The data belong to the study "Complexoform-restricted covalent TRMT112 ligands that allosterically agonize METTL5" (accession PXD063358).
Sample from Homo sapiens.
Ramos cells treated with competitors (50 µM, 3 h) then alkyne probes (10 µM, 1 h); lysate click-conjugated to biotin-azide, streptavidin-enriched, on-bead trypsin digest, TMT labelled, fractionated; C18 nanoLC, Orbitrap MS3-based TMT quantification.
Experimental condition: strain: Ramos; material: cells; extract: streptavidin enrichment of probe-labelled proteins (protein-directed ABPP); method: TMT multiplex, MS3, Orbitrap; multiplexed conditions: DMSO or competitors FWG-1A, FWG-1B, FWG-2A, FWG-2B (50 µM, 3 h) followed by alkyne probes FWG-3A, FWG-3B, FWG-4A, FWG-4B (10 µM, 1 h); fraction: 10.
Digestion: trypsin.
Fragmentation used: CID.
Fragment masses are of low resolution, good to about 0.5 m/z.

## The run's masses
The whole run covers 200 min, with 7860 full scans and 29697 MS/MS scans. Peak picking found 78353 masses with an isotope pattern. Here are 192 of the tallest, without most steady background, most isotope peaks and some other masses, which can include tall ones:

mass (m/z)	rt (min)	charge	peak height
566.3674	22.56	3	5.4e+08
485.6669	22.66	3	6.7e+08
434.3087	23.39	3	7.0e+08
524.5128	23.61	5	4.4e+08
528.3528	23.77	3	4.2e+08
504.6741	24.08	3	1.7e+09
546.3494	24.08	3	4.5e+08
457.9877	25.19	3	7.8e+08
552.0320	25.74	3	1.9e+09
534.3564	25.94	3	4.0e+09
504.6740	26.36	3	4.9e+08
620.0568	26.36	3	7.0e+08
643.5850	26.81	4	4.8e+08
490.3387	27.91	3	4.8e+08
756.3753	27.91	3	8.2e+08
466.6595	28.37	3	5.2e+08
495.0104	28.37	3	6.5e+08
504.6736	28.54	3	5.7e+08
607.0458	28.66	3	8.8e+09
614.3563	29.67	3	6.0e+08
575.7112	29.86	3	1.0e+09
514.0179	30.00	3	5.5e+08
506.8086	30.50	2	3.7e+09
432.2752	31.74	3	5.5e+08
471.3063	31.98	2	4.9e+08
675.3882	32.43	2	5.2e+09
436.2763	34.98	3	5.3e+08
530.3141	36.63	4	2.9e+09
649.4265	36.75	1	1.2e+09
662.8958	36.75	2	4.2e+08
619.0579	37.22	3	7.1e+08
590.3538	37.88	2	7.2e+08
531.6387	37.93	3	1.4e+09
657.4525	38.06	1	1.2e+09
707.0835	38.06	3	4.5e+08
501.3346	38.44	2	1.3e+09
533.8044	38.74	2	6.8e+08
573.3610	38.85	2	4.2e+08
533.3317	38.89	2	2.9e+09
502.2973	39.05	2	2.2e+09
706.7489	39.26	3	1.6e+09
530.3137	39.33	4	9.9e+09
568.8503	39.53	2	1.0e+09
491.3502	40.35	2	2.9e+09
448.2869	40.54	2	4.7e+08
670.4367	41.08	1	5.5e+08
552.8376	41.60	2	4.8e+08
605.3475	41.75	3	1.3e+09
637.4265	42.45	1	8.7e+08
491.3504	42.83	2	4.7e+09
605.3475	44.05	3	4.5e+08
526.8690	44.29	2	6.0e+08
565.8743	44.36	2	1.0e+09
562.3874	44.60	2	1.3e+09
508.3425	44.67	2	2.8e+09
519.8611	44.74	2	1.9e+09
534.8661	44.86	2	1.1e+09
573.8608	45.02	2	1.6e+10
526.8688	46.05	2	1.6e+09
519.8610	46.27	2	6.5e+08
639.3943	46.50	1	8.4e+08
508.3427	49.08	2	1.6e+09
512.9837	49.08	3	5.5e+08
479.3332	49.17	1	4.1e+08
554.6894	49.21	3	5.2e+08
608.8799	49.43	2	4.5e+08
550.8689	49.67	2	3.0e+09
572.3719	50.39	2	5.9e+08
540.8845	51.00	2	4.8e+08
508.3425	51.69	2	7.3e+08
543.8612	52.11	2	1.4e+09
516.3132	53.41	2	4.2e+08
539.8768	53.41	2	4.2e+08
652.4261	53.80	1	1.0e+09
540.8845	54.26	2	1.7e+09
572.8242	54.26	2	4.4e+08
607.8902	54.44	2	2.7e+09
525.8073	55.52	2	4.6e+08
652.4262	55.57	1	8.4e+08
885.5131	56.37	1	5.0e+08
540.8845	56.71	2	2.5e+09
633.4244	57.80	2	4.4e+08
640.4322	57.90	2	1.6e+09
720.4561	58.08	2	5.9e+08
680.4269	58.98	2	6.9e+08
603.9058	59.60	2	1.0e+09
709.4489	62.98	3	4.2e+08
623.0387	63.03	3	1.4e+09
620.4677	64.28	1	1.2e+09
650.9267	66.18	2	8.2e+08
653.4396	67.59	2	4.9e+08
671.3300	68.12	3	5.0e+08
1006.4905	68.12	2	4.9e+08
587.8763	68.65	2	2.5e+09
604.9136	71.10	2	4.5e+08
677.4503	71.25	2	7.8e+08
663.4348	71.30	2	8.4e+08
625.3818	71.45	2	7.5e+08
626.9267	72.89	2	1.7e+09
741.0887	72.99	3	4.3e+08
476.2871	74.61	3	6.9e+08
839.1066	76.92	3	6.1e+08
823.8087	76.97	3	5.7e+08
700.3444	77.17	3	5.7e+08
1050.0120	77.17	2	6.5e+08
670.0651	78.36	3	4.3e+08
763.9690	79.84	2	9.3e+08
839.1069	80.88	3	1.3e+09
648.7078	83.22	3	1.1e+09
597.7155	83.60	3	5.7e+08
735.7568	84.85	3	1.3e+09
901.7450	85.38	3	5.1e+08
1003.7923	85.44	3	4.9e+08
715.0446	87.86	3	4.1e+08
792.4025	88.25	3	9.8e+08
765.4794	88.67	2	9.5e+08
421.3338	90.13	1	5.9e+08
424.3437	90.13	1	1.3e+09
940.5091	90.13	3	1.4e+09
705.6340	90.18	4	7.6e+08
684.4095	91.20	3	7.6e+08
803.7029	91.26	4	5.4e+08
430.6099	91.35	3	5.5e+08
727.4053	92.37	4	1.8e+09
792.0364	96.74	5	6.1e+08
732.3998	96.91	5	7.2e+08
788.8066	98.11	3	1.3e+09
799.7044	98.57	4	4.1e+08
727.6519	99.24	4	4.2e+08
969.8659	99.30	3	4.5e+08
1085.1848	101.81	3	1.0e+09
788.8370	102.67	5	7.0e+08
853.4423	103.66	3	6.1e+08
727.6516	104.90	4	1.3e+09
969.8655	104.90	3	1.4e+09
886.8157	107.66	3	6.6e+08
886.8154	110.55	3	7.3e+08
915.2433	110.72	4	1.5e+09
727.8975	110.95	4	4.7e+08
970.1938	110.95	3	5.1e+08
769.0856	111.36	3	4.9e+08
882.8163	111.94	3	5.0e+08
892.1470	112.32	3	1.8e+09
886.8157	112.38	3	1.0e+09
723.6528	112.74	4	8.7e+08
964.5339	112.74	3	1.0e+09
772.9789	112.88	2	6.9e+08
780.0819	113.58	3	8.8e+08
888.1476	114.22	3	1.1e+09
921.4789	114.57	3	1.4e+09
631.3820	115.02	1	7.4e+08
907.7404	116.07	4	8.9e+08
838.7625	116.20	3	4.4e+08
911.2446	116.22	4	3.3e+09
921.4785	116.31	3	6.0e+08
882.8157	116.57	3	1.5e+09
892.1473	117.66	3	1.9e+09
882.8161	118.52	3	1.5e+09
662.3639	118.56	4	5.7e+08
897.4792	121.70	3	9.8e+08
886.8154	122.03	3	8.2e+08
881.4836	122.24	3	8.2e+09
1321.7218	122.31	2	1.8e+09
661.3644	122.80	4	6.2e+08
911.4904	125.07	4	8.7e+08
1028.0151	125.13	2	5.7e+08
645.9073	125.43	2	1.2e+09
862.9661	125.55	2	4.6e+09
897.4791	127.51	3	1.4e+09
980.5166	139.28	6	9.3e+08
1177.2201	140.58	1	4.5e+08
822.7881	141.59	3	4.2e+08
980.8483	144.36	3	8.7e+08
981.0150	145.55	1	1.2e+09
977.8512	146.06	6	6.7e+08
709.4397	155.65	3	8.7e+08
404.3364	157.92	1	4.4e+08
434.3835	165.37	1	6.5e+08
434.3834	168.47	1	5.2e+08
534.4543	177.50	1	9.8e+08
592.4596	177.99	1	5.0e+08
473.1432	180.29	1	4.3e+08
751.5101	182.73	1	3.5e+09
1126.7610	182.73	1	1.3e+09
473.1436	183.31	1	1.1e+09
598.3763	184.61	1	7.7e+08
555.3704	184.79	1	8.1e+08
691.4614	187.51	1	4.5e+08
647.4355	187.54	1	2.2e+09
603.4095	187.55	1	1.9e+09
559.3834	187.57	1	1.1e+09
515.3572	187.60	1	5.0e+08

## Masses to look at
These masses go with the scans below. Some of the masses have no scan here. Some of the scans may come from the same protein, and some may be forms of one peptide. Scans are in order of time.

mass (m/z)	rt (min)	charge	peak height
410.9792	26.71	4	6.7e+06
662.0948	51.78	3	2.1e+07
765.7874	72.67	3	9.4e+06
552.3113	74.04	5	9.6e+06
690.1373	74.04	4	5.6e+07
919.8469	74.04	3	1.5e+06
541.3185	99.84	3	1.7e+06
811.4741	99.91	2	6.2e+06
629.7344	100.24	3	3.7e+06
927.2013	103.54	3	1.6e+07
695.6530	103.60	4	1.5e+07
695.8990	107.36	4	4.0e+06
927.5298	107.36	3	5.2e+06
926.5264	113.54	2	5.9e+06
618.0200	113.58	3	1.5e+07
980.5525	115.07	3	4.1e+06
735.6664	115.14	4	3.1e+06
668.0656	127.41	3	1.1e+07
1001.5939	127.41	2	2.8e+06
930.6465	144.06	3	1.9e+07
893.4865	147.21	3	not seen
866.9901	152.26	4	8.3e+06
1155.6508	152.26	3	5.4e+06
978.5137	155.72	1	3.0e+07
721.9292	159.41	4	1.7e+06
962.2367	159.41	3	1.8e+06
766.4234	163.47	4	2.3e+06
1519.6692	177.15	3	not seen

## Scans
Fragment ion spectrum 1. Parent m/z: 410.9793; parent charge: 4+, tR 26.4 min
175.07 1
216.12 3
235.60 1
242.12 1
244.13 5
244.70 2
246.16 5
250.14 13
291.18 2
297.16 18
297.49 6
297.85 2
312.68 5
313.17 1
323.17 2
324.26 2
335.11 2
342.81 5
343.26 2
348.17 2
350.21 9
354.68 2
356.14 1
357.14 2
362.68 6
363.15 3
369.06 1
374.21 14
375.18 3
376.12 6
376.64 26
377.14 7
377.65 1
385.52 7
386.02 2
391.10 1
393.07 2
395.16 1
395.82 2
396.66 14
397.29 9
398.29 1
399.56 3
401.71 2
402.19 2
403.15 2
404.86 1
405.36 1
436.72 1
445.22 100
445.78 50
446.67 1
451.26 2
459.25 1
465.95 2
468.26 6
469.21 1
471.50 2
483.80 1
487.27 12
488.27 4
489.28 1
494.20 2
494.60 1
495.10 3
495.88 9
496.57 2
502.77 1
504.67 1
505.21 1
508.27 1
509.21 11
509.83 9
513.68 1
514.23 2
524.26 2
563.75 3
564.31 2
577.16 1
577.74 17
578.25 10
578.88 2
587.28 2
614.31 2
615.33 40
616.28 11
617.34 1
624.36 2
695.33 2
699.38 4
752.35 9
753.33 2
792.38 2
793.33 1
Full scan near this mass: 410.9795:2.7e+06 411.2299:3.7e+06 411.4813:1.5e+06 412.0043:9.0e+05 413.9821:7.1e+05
Peak labels:
y2: 246.16
y8+++: 297.16
y5++: 312.68
y6++: 348.17
y3-NH3: 357.14
y3: 374.21
y3 13C: 375.18
b3++: 376.64
y7++: 396.66
y8++: 445.22
b1: 468.26
b1 13C: 469.21
y4: 487.27
y4 13C: 488.27
b6++: 509.21
b7++: 577.74
b2: 615.33
b2 13C: 616.28
b3: 752.35
b3 13C: 753.33
y7: 792.38
y7 13C: 793.33
Peptide call: (+304.21)-YFHPPAHLQAR
Confidence: very strong
Next best: none

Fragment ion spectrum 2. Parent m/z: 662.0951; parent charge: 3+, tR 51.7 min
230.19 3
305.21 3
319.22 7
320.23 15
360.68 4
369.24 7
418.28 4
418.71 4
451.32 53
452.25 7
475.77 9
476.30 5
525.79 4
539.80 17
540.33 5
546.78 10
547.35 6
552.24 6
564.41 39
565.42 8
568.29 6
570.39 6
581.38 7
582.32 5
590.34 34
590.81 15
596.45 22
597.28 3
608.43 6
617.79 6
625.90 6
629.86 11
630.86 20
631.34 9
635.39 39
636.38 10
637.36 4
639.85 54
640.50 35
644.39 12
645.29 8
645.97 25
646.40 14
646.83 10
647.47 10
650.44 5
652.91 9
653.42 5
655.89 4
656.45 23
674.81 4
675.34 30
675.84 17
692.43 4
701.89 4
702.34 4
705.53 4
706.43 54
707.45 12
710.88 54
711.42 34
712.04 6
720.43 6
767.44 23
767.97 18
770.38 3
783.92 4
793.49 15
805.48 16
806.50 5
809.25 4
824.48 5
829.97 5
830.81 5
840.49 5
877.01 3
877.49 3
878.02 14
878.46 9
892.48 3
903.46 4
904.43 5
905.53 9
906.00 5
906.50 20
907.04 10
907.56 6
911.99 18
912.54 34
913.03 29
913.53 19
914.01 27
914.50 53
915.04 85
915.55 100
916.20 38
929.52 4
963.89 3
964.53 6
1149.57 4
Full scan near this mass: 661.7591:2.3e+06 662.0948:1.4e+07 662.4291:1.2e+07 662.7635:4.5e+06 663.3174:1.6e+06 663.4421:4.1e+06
Peak labels:
b1++: 369.24
y1: 451.32
y1 13C: 452.25
b3++: 475.77
b4++: 539.80
y2-NH3: 547.35
y2: 564.41
y2 13C: 565.42
b5++: 590.34
b6-H2O++: 630.86
y3: 635.39
y3 13C: 636.38
b6++: 639.85
precursor-H2O+++: 656.45
b7++: 675.34
y4: 706.43
y4 13C: 707.45
b8++: 710.88
b9++: 767.44
y5: 805.48
y5 13C: 806.50
y6: 906.50
Peptide call: (+304.21)-K(+304.21)VNQTVAALK(+304.21)
Confidence: very strong
Next best: none

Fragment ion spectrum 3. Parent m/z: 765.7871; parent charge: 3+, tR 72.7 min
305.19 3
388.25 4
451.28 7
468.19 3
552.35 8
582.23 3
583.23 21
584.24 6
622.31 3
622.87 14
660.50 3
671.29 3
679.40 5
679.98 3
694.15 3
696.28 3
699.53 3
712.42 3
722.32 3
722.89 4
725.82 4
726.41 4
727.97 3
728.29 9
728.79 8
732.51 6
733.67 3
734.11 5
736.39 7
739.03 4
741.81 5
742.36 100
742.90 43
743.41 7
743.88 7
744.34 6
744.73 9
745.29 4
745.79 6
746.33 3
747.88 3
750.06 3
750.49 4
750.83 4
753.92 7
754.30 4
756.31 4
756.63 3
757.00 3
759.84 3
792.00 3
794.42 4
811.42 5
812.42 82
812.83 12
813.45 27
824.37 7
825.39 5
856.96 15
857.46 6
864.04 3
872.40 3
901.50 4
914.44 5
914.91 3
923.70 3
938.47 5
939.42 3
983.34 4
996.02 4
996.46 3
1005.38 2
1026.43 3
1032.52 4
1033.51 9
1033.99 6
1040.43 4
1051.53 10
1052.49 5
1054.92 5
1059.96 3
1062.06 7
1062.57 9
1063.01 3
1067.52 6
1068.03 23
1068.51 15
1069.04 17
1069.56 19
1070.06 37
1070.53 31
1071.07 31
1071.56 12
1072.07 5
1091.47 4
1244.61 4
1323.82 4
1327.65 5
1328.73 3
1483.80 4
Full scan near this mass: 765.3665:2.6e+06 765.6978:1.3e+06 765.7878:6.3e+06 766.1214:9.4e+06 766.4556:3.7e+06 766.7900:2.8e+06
Peak labels:
y1: 451.28
b1: 468.19
y2: 552.35
b2: 583.23
b2 13C: 584.24
y5++: 622.87
b3: 696.28
y7++: 736.39
b7++: 742.36
y4-H2O: 794.42
y4: 812.42
b4: 824.37
b4 13C: 825.39
y9++: 856.96
b5: 938.47
b5 13C: 939.42
b6-H2O: 1033.51
b6: 1051.53
b6 13C: 1052.49
b7: 1483.80
Peptide call: (+304.21)-YDLQNLK(+304.21)PYTK(+304.21)
Confidence: very strong
Next best: none

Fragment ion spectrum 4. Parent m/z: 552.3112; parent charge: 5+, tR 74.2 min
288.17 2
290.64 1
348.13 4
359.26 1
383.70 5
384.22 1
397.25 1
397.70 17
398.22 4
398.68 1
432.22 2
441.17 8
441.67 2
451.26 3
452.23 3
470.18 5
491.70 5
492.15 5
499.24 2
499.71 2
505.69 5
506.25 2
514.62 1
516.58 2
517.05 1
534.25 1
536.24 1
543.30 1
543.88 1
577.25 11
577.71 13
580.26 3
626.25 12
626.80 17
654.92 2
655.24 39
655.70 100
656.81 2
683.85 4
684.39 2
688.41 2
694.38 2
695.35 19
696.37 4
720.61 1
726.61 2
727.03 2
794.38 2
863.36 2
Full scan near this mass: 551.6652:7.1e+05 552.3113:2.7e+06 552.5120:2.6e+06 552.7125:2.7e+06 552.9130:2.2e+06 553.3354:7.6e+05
Peak labels:
b4++: 397.70
y1: 451.26
b1: 452.23
y12+++: 577.71
b2: 580.26
y13+++: 626.80
y14+++: 655.70
b3: 695.35
b3 13C: 696.37
b4: 794.38
Peptide call: (+304.21)-FQDVSFAYPNRPDRPVLK(+304.21)
Confidence: very strong
Next best: none

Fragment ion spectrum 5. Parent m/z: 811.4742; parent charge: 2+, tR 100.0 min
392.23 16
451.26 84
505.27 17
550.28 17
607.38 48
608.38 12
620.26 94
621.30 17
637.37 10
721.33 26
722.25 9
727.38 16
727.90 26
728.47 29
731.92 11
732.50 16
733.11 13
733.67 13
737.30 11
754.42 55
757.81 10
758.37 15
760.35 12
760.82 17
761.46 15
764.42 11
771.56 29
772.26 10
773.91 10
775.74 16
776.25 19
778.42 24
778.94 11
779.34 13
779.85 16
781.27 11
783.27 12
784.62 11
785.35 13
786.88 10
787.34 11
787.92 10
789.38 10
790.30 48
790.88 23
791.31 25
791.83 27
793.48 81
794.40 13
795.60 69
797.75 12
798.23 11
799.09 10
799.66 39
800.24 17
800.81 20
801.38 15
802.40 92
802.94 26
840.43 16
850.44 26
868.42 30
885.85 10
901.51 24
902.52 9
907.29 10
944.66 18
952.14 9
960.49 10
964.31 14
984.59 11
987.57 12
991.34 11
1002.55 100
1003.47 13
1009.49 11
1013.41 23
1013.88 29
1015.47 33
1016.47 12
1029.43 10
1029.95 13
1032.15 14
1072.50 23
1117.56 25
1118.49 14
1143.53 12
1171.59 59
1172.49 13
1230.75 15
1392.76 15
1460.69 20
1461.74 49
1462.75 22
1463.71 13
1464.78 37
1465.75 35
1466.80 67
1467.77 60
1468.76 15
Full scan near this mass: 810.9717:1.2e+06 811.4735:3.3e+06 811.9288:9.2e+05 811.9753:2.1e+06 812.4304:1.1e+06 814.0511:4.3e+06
Peak labels:
b1: 392.23
y1: 451.26
b2: 505.27
y2: 550.28
y3: 607.38
y3 13C: 608.38
b3: 620.26
b3 13C: 621.30
b4: 721.33
b4 13C: 722.25
y4: 754.42
precursor-H2O++: 802.40
b5-H2O: 850.44
b5: 868.42
y5: 901.51
y5 13C: 902.52
y6: 1002.55
y6 13C: 1003.47
b6: 1015.47
b6 13C: 1016.47
b7: 1072.50
y7: 1117.56
y7 13C: 1118.49
b8: 1171.59
b8 13C: 1172.49
y8: 1230.75
Peptide call: (+304.21)-SIDTFFGVK(+304.21)
Confidence: very strong
Next best: none

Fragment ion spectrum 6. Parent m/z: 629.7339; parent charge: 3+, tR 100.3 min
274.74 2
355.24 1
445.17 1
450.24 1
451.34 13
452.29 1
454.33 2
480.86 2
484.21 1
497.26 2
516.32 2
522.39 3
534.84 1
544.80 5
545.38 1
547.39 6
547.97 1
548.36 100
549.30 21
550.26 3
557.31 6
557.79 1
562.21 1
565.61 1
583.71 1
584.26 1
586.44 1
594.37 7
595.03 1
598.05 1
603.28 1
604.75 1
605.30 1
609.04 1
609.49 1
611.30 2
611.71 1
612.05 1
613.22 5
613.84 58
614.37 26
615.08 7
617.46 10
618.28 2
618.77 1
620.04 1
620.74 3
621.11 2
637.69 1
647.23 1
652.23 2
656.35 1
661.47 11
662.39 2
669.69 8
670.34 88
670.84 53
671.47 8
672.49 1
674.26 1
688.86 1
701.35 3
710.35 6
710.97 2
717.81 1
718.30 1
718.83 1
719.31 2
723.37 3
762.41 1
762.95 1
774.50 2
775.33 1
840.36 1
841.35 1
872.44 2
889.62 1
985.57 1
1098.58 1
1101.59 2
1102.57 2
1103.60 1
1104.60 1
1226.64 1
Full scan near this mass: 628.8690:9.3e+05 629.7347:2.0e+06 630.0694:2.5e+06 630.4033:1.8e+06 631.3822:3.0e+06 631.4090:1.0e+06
Peak labels:
y1: 451.34
y1 13C: 452.29
y2: 548.36
y2 13C: 549.30
b8++: 557.31
b9++: 613.84
b3: 617.46
b3 13C: 618.28
y3: 661.47
y3 13C: 662.39
b10++: 670.34
Peptide call: (+304.21)-ALQPGTLQLIPK(+304.21)
Confidence: strong
Next best: none

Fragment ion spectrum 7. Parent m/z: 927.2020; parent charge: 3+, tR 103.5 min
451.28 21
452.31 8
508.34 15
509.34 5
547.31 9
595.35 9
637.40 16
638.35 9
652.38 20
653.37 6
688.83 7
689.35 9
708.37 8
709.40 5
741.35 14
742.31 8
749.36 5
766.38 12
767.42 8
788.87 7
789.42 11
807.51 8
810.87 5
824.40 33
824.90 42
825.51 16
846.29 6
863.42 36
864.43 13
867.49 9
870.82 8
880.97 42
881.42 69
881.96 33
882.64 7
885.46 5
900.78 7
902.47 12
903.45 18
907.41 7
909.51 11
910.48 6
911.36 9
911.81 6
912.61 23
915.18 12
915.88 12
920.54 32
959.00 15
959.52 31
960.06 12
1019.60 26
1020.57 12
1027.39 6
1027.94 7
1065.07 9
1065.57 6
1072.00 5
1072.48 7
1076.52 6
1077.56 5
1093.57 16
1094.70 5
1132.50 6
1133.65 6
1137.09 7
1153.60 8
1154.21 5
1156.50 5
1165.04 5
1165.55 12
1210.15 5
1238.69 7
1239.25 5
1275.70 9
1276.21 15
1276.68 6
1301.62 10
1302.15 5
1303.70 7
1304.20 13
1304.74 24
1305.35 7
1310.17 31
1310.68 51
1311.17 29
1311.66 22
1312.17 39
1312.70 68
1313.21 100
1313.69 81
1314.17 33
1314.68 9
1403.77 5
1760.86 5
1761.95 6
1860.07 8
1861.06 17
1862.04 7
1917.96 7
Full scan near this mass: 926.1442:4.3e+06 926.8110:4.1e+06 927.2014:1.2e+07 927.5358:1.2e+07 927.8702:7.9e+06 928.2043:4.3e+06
Peak labels:
y1: 451.28
y1 13C: 452.31
y2: 508.34
y2 13C: 509.34
b7++: 547.31
y3: 595.35
y4: 652.38
y4 13C: 653.37
b10++: 689.35
y5-NH3: 749.36
y5: 766.38
b12++: 789.42
b13++: 824.90
y6: 863.42
y6 13C: 864.43
b14++: 881.42
y7-H2O: 902.47
y7-NH3: 903.45
a6: 909.51
y7: 920.54
b16++: 959.52
y8: 1019.60
y8 13C: 1020.57
b18++: 1065.07
y20++: 1153.60
b21++: 1165.55
y21++: 1210.15
y11: 1304.74
y12: 1403.77
b14: 1760.86
b14 13C: 1761.95
b15: 1860.07
Peptide call: (+304.21)-GLTFTLRPGEVTALVGPNGSGK(+304.21)
Confidence: very strong
Next best: none

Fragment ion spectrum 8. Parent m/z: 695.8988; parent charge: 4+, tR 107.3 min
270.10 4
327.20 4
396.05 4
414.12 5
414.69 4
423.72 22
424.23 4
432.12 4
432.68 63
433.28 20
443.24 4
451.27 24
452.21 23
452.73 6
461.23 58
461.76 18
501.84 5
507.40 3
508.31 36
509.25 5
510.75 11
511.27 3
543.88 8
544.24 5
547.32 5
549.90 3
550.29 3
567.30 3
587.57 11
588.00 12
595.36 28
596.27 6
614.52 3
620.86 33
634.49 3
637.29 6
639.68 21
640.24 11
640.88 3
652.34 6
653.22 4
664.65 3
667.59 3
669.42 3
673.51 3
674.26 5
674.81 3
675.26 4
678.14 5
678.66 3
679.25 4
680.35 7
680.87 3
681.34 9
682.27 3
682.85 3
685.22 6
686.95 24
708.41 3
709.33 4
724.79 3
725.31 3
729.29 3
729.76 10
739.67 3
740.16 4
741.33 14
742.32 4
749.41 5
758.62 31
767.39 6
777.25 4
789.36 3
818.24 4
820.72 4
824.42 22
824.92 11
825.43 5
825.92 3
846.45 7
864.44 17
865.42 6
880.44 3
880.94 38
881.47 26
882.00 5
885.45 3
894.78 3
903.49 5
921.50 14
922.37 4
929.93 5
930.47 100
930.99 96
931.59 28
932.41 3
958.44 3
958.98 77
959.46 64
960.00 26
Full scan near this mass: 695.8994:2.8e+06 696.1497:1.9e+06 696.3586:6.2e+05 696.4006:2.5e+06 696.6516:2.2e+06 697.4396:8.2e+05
Against scan 7, the neutral mass is about 0.98 Da heavier. Shared peaks include that scan's b13++, b14++, y1, y2, y3 and y4.
Peak labels:
y6++: 432.68
y1-H2O: 433.28
y1: 451.27
y7++: 461.23
y2: 508.31
y2 13C: 509.25
y8++: 510.75
y3: 595.36
y3 13C: 596.27
y4: 652.34
y18+++: 686.95
y5-H2O: 749.41
b13++: 824.92
y6-H2O: 846.45
y6: 864.44
y6 13C: 865.42
b14++: 880.94
y7-H2O: 903.49
y7: 921.50
y7 13C: 922.37
b15++: 930.47
b16++: 958.98
Peptide call: (+304.21)-GLTFTLRPGEVTALVGPN(+0.98)GSGK(+304.21)
Confidence: very strong
Next best: none

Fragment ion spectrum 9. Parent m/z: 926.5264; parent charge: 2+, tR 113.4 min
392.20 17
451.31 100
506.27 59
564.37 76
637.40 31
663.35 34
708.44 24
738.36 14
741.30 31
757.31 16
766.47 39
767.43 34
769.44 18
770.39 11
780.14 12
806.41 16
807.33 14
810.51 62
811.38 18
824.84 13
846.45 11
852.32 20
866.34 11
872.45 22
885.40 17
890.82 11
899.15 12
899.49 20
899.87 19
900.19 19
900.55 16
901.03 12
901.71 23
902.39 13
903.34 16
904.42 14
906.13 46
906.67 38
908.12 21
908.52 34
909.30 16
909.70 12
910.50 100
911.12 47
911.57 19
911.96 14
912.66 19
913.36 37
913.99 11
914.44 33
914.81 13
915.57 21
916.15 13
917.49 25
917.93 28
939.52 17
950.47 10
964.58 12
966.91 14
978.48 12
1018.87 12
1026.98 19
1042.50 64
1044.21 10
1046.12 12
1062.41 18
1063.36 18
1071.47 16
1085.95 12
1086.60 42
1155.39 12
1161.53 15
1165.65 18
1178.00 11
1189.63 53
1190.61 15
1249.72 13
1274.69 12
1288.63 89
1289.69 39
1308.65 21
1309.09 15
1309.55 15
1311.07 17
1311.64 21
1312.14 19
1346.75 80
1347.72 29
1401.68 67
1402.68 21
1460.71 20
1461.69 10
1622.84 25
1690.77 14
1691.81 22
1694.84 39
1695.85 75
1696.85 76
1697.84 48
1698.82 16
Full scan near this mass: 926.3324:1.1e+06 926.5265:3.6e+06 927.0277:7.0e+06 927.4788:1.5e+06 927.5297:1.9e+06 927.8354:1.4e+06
Peak labels:
b1: 392.20
y1: 451.31
b2: 506.27
y2: 564.37
y3: 663.35
a4: 738.36
b4: 766.47
y4: 810.51
y4 13C: 811.38
b5: 913.36
precursor-H2O++: 917.49
y5: 939.52
b6: 1042.50
y6: 1086.60
a7: 1161.53
b7: 1189.63
b7 13C: 1190.61
y7: 1249.72
b8: 1288.63
b8 13C: 1289.69
y8: 1346.75
y8 13C: 1347.72
b9: 1401.68
b9 13C: 1402.68
y9: 1460.71
y9 13C: 1461.69
Peptide call: (+304.21)-SNPYFEFVLK(+304.21)
Confidence: very strong
Next best: none

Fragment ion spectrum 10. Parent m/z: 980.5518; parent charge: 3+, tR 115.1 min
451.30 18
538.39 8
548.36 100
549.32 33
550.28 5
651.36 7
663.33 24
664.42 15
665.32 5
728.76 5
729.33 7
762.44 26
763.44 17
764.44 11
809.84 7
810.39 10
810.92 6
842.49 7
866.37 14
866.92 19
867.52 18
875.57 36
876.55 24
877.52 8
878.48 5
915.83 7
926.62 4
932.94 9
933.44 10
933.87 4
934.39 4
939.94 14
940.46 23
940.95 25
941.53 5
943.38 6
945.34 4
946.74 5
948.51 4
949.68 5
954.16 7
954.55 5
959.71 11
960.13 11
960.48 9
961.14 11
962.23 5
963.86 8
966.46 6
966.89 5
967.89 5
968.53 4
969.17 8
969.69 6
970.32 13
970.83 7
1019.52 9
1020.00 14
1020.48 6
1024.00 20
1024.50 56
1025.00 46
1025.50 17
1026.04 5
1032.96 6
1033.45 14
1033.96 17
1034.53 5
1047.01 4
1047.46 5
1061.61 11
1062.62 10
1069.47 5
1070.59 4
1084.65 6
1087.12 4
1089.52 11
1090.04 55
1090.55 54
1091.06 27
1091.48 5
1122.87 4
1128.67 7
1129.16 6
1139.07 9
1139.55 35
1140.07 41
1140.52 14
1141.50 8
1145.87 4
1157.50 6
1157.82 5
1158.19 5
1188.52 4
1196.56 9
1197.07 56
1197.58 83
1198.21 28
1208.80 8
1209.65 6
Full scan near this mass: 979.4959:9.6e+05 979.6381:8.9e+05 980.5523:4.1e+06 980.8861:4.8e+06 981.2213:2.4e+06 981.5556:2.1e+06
Peak labels:
y1: 451.30
y2: 548.36
y2 13C: 549.32
y3: 663.33
y4: 762.44
b12++: 810.39
b5: 842.49
b13++: 866.92
y5: 875.57
y5 13C: 876.55
b14++: 940.46
b16-H2O++: 1024.00
y7: 1061.61
b17++: 1090.04
b18++: 1139.55
b19++: 1197.07
Peptide call: (+304.21)-TTHVVNLGSNQYLFSVIVDPK(+304.21)
Confidence: very strong
Next best: none

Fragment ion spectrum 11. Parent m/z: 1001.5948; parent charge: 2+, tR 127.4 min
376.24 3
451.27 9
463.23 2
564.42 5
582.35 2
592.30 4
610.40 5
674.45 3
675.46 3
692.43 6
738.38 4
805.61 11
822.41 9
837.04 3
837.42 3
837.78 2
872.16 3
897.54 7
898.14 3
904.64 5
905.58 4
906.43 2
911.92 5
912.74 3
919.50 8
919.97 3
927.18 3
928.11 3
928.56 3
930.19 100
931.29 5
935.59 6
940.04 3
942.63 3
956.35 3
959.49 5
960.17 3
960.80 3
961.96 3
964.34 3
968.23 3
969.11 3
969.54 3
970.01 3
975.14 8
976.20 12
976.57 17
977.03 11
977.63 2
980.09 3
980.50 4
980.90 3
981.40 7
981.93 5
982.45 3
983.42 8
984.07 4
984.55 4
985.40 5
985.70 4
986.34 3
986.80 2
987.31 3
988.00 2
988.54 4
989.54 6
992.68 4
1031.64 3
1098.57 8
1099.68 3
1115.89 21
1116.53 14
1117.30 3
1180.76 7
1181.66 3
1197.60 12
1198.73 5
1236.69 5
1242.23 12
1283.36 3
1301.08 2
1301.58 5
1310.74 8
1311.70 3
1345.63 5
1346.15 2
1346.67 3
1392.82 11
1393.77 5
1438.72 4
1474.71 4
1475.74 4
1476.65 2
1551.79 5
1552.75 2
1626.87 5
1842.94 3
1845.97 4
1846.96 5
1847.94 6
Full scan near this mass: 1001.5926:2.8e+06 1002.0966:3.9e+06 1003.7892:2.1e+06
Peak labels:
b1: 376.24
y1: 451.27
b2: 463.23
y2: 564.42
a3: 582.35
b3-H2O: 592.30
b3: 610.40
y3-H2O: 674.45
y3-NH3: 675.46
y3: 692.43
y4: 805.61
b5: 822.41
y5: 904.64
y5 13C: 905.58
b6: 985.40
b7: 1098.57
b7 13C: 1099.68
y7: 1180.76
y7 13C: 1181.66
b8: 1197.60
b8 13C: 1198.73
b9: 1310.74
b9 13C: 1311.70
y9: 1392.82
y9 13C: 1393.77
b10: 1438.72
b11: 1551.79
b11 13C: 1552.75
y11: 1626.87
Peptide call: (+304.21)-ASFPDYLVIQIK(+304.21)
Confidence: very strong
Next best: none

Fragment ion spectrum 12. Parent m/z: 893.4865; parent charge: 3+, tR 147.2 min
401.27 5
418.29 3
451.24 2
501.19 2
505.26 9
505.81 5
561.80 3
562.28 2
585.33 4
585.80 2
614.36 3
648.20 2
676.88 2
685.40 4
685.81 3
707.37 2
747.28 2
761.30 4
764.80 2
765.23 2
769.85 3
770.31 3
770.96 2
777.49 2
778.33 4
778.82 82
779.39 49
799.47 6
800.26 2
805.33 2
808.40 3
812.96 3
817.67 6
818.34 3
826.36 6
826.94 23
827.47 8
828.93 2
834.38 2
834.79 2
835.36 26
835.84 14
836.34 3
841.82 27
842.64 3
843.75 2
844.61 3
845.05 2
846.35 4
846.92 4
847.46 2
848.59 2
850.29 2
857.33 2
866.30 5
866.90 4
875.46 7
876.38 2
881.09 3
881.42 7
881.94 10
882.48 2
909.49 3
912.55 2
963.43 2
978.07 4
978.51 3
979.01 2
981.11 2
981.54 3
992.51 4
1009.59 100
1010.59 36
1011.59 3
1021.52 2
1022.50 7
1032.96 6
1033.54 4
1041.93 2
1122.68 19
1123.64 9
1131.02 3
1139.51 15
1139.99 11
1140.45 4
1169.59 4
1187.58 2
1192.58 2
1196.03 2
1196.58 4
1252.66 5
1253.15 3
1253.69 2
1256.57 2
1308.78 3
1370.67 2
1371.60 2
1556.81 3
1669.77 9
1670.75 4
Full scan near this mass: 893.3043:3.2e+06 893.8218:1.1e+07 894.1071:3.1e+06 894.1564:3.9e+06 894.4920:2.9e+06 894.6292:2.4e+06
Peak labels:
y3: 401.27
b1: 418.29
b2 or y9++: 505.26
y10++: 561.80
y5: 614.36
y6: 685.40
b10++: 685.81
b4: 707.37
b11++: 778.82
y7: 799.47
b5: 808.40
b12++: 835.36
b6: 909.49
y8: 912.55
y9: 1009.59
y9 13C: 1010.59
b7: 1022.50
y10: 1122.68
y10 13C: 1123.64
b18++: 1139.51
b8: 1169.59
b20++: 1252.66
b9: 1256.57
y11: 1308.78
b10: 1370.67
b10 13C: 1371.60
b11: 1556.81
b12: 1669.77
b12 13C: 1670.75
Peptide call: (+304.21)-LSSDTTLM(+15.99)SNWLPLNANVLLR
Confidence: very strong
Next best: none

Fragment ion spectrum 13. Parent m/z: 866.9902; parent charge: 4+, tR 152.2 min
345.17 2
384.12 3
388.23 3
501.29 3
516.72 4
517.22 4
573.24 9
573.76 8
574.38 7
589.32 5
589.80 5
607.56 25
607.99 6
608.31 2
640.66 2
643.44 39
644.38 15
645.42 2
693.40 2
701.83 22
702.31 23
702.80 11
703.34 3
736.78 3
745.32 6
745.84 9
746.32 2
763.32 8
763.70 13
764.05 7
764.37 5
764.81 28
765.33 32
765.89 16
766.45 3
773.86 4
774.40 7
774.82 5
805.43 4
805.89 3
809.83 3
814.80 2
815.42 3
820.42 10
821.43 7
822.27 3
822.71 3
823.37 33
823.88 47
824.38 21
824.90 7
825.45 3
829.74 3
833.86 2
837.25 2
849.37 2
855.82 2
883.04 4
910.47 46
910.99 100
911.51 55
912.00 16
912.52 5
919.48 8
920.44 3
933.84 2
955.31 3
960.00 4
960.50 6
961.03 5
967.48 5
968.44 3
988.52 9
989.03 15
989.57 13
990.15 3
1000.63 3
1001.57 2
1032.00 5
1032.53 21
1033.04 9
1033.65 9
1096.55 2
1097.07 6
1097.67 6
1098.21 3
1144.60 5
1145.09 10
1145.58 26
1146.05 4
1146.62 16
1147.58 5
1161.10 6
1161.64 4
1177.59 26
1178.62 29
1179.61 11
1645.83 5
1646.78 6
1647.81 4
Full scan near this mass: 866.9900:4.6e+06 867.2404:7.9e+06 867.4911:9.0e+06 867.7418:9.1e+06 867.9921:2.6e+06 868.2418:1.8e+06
Peak labels:
y3: 345.17
y14+++: 607.56
b9++: 701.83
y7: 763.32
y8: 820.42
y8 13C: 821.43
b12++: 823.88
y14++: 910.99
b5: 919.48
b5 13C: 920.44
y15++: 960.00
y9: 967.48
y9 13C: 968.44
y16++: 989.03
b6: 1032.53
y18++: 1096.55
b15++: 1145.09
b7: 1145.58
y11: 1177.59
Peptide call: (+304.21)-IGEWELIQESGVPLK(+304.21)PLFGPGYTGIR
Confidence: very strong
Next best: none

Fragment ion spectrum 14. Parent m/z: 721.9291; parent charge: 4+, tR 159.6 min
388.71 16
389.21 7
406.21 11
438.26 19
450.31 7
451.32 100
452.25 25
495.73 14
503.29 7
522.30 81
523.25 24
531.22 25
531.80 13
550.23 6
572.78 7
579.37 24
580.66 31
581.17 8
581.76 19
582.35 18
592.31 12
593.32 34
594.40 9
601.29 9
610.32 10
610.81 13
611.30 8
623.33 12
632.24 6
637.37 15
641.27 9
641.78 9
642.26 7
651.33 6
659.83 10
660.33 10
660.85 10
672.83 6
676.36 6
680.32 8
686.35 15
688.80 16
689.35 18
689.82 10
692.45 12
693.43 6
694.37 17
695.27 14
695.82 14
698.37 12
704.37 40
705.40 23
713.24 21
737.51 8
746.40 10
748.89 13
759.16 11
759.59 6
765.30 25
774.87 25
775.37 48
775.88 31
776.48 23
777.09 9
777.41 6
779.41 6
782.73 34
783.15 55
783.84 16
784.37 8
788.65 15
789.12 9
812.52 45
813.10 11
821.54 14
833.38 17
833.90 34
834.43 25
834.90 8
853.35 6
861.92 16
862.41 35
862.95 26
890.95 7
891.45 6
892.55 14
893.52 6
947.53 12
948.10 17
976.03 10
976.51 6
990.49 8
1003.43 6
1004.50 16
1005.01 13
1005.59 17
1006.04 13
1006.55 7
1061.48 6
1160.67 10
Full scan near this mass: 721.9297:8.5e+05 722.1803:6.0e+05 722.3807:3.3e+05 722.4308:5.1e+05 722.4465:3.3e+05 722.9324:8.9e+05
Peak labels:
b1: 406.21
y1: 451.32
y1 13C: 452.25
b2: 503.29
y2: 522.30
y2 13C: 523.25
y3: 593.32
y3 13C: 594.40
y11++: 659.83
y4-H2O: 676.36
y4: 694.37
b13++: 833.90
b14++: 862.41
Peptide call: (+304.21)-TPPPELLQTLTAVGGIGQLTAAK(+304.21)
Confidence: very strong
Next best: none

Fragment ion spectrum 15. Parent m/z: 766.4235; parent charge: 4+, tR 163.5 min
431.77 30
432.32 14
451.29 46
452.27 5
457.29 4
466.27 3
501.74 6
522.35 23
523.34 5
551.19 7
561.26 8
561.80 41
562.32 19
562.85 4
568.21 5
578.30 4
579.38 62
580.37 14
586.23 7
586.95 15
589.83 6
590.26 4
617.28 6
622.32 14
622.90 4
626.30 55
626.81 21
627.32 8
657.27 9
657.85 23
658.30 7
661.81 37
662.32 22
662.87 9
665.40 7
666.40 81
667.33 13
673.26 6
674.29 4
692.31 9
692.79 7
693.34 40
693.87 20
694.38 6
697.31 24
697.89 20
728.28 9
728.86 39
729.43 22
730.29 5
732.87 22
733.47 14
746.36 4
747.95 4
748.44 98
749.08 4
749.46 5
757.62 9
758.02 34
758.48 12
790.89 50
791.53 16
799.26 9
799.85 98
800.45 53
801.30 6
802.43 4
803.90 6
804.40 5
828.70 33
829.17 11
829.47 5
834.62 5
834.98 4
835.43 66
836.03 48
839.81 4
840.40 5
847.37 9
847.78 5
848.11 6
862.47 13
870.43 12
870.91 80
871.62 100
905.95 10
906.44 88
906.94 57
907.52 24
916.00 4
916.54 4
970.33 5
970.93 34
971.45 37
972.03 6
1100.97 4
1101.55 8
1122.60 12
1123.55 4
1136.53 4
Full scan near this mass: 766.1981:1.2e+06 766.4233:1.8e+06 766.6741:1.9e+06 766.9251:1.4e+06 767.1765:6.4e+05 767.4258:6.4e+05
Peak labels:
y6++: 431.77
y1: 451.29
y1 13C: 452.27
y2: 522.35
y2 13C: 523.34
y3-NH3 or y8++: 562.32
y3: 579.38
y3 13C: 580.37
y4: 666.40
y4 13C: 667.33
b14++: 693.34
b15++: 728.86
y12++: 732.87
b17-H2O++: 790.89
b17++: 799.85
y14++: 803.90
b18++: 835.43
y6: 862.47
b19++: 870.91
b20++: 906.44
b21++: 971.45
b10: 1101.55
y8: 1122.60
y8 13C: 1123.55
Peptide call: (+304.21)-EAAAAAAAAVAAAAAAAAAAEPYPVSGAK(+304.21)
Confidence: strong
Next best: none

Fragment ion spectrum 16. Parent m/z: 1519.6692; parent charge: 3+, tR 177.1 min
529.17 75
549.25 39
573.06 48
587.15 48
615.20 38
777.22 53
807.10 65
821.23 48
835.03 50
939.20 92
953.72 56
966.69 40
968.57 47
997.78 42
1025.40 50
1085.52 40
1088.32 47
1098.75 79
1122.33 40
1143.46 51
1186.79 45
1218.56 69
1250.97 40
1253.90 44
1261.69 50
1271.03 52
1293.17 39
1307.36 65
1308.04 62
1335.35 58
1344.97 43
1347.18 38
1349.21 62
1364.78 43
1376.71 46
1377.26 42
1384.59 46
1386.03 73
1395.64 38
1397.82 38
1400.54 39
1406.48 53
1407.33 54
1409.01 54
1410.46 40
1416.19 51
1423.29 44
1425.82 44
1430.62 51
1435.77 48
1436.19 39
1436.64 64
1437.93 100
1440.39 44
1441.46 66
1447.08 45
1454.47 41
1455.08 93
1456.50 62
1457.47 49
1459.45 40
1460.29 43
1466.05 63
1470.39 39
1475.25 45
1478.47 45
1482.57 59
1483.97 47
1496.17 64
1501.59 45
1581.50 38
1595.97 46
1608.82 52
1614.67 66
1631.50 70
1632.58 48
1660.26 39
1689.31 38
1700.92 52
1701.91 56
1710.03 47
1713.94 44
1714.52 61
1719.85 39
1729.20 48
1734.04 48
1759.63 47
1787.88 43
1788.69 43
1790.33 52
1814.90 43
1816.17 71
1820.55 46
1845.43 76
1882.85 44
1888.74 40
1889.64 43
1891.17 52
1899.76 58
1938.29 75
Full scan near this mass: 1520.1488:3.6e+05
Peak labels: no ion series assigned
Peptide call: no peptide assigned

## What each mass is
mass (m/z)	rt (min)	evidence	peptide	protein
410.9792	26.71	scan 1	(+304.21)-YFHPPAHLQAR	MBNL3
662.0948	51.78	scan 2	(+304.21)-K(+304.21)VNQTVAALK(+304.21)	RNASEH2B
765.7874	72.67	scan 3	(+304.21)-YDLQNLK(+304.21)PYTK(+304.21)	PTPRC
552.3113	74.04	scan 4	(+304.21)-FQDVSFAYPNRPDRPVLK(+304.21)	TAP2
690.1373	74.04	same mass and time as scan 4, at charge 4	(+304.21)-FQDVSFAYPNRPDRPVLK(+304.21)	TAP2
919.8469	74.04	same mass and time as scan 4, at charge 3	(+304.21)-FQDVSFAYPNRPDRPVLK(+304.21)	TAP2
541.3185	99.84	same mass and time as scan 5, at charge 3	(+304.21)-SIDTFFGVK(+304.21)	RNASEH2B
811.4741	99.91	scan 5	(+304.21)-SIDTFFGVK(+304.21)	RNASEH2B
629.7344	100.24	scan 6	(+304.21)-ALQPGTLQLIPK(+304.21)	MBNL3
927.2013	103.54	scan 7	(+304.21)-GLTFTLRPGEVTALVGPNGSGK(+304.21)	TAP2 (or a close relative)
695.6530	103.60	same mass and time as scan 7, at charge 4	(+304.21)-GLTFTLRPGEVTALVGPNGSGK(+304.21)	TAP2 (or a close relative)
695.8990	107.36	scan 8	(+304.21)-GLTFTLRPGEVTALVGPN(+0.98)GSGK(+304.21)	TAP2 (or a close relative)
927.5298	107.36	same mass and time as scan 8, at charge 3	(+304.21)-GLTFTLRPGEVTALVGPN(+0.98)GSGK(+304.21)	TAP2 (or a close relative)
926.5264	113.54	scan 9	(+304.21)-SNPYFEFVLK(+304.21)	NUP133
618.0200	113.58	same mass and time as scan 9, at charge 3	(+304.21)-SNPYFEFVLK(+304.21)	NUP133
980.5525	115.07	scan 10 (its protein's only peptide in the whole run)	(+304.21)-TTHVVNLGSNQYLFSVIVDPK(+304.21)	NUDCD1 (rests on one peptide)
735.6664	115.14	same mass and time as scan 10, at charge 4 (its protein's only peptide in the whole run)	(+304.21)-TTHVVNLGSNQYLFSVIVDPK(+304.21)	NUDCD1 (rests on one peptide)
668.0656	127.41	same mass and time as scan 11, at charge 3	(+304.21)-ASFPDYLVIQIK(+304.21)	USP5
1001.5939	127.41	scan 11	(+304.21)-ASFPDYLVIQIK(+304.21)	USP5
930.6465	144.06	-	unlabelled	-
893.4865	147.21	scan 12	(+304.21)-LSSDTTLM(+15.99)SNWLPLNANVLLR	TAP2
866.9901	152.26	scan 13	(+304.21)-IGEWELIQESGVPLK(+304.21)PLFGPGYTGIR	USP5
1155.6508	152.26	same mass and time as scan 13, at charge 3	(+304.21)-IGEWELIQESGVPLK(+304.21)PLFGPGYTGIR	USP5
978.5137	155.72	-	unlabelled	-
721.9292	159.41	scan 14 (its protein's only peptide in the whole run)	(+304.21)-TPPPELLQTLTAVGGIGQLTAAK(+304.21)	HTT (rests on one peptide)
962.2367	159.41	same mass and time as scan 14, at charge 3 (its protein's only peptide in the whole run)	(+304.21)-TPPPELLQTLTAVGGIGQLTAAK(+304.21)	HTT (rests on one peptide)
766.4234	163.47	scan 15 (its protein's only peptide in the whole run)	(+304.21)-EAAAAAAAAVAAAAAAAAAAEPYPVSGAK(+304.21)	ALKBH5 (rests on one peptide)
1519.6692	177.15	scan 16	unlabelled	-

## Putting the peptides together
- Scans 1 and 6: 2 peptides of Muscleblind-like protein 3 (MBNL3, Q9NUK0). These scans cover residues 231-241 and 258-269 of its 354 residues.
- Scans 2 and 5: 2 peptides of Ribonuclease H2 subunit B (RNASEH2B, Q5TBB1). These scans cover residues 170-179 and 296-304 of its 312 residues.
- Scans 4, 7, 8 and 12: 3 peptides of Antigen peptide transporter 2 (TAP2, Q03519). These scans cover residues 253-273 and 470-509 of its 686 residues. 1 of the peptides could also come from a close relative.
- Scans 11 and 13: 2 peptides of Ubiquitin carboxyl-terminal hydrolase 5 (USP5, P45974). These scans cover residues 304-329 and 563-574 of its 858 residues.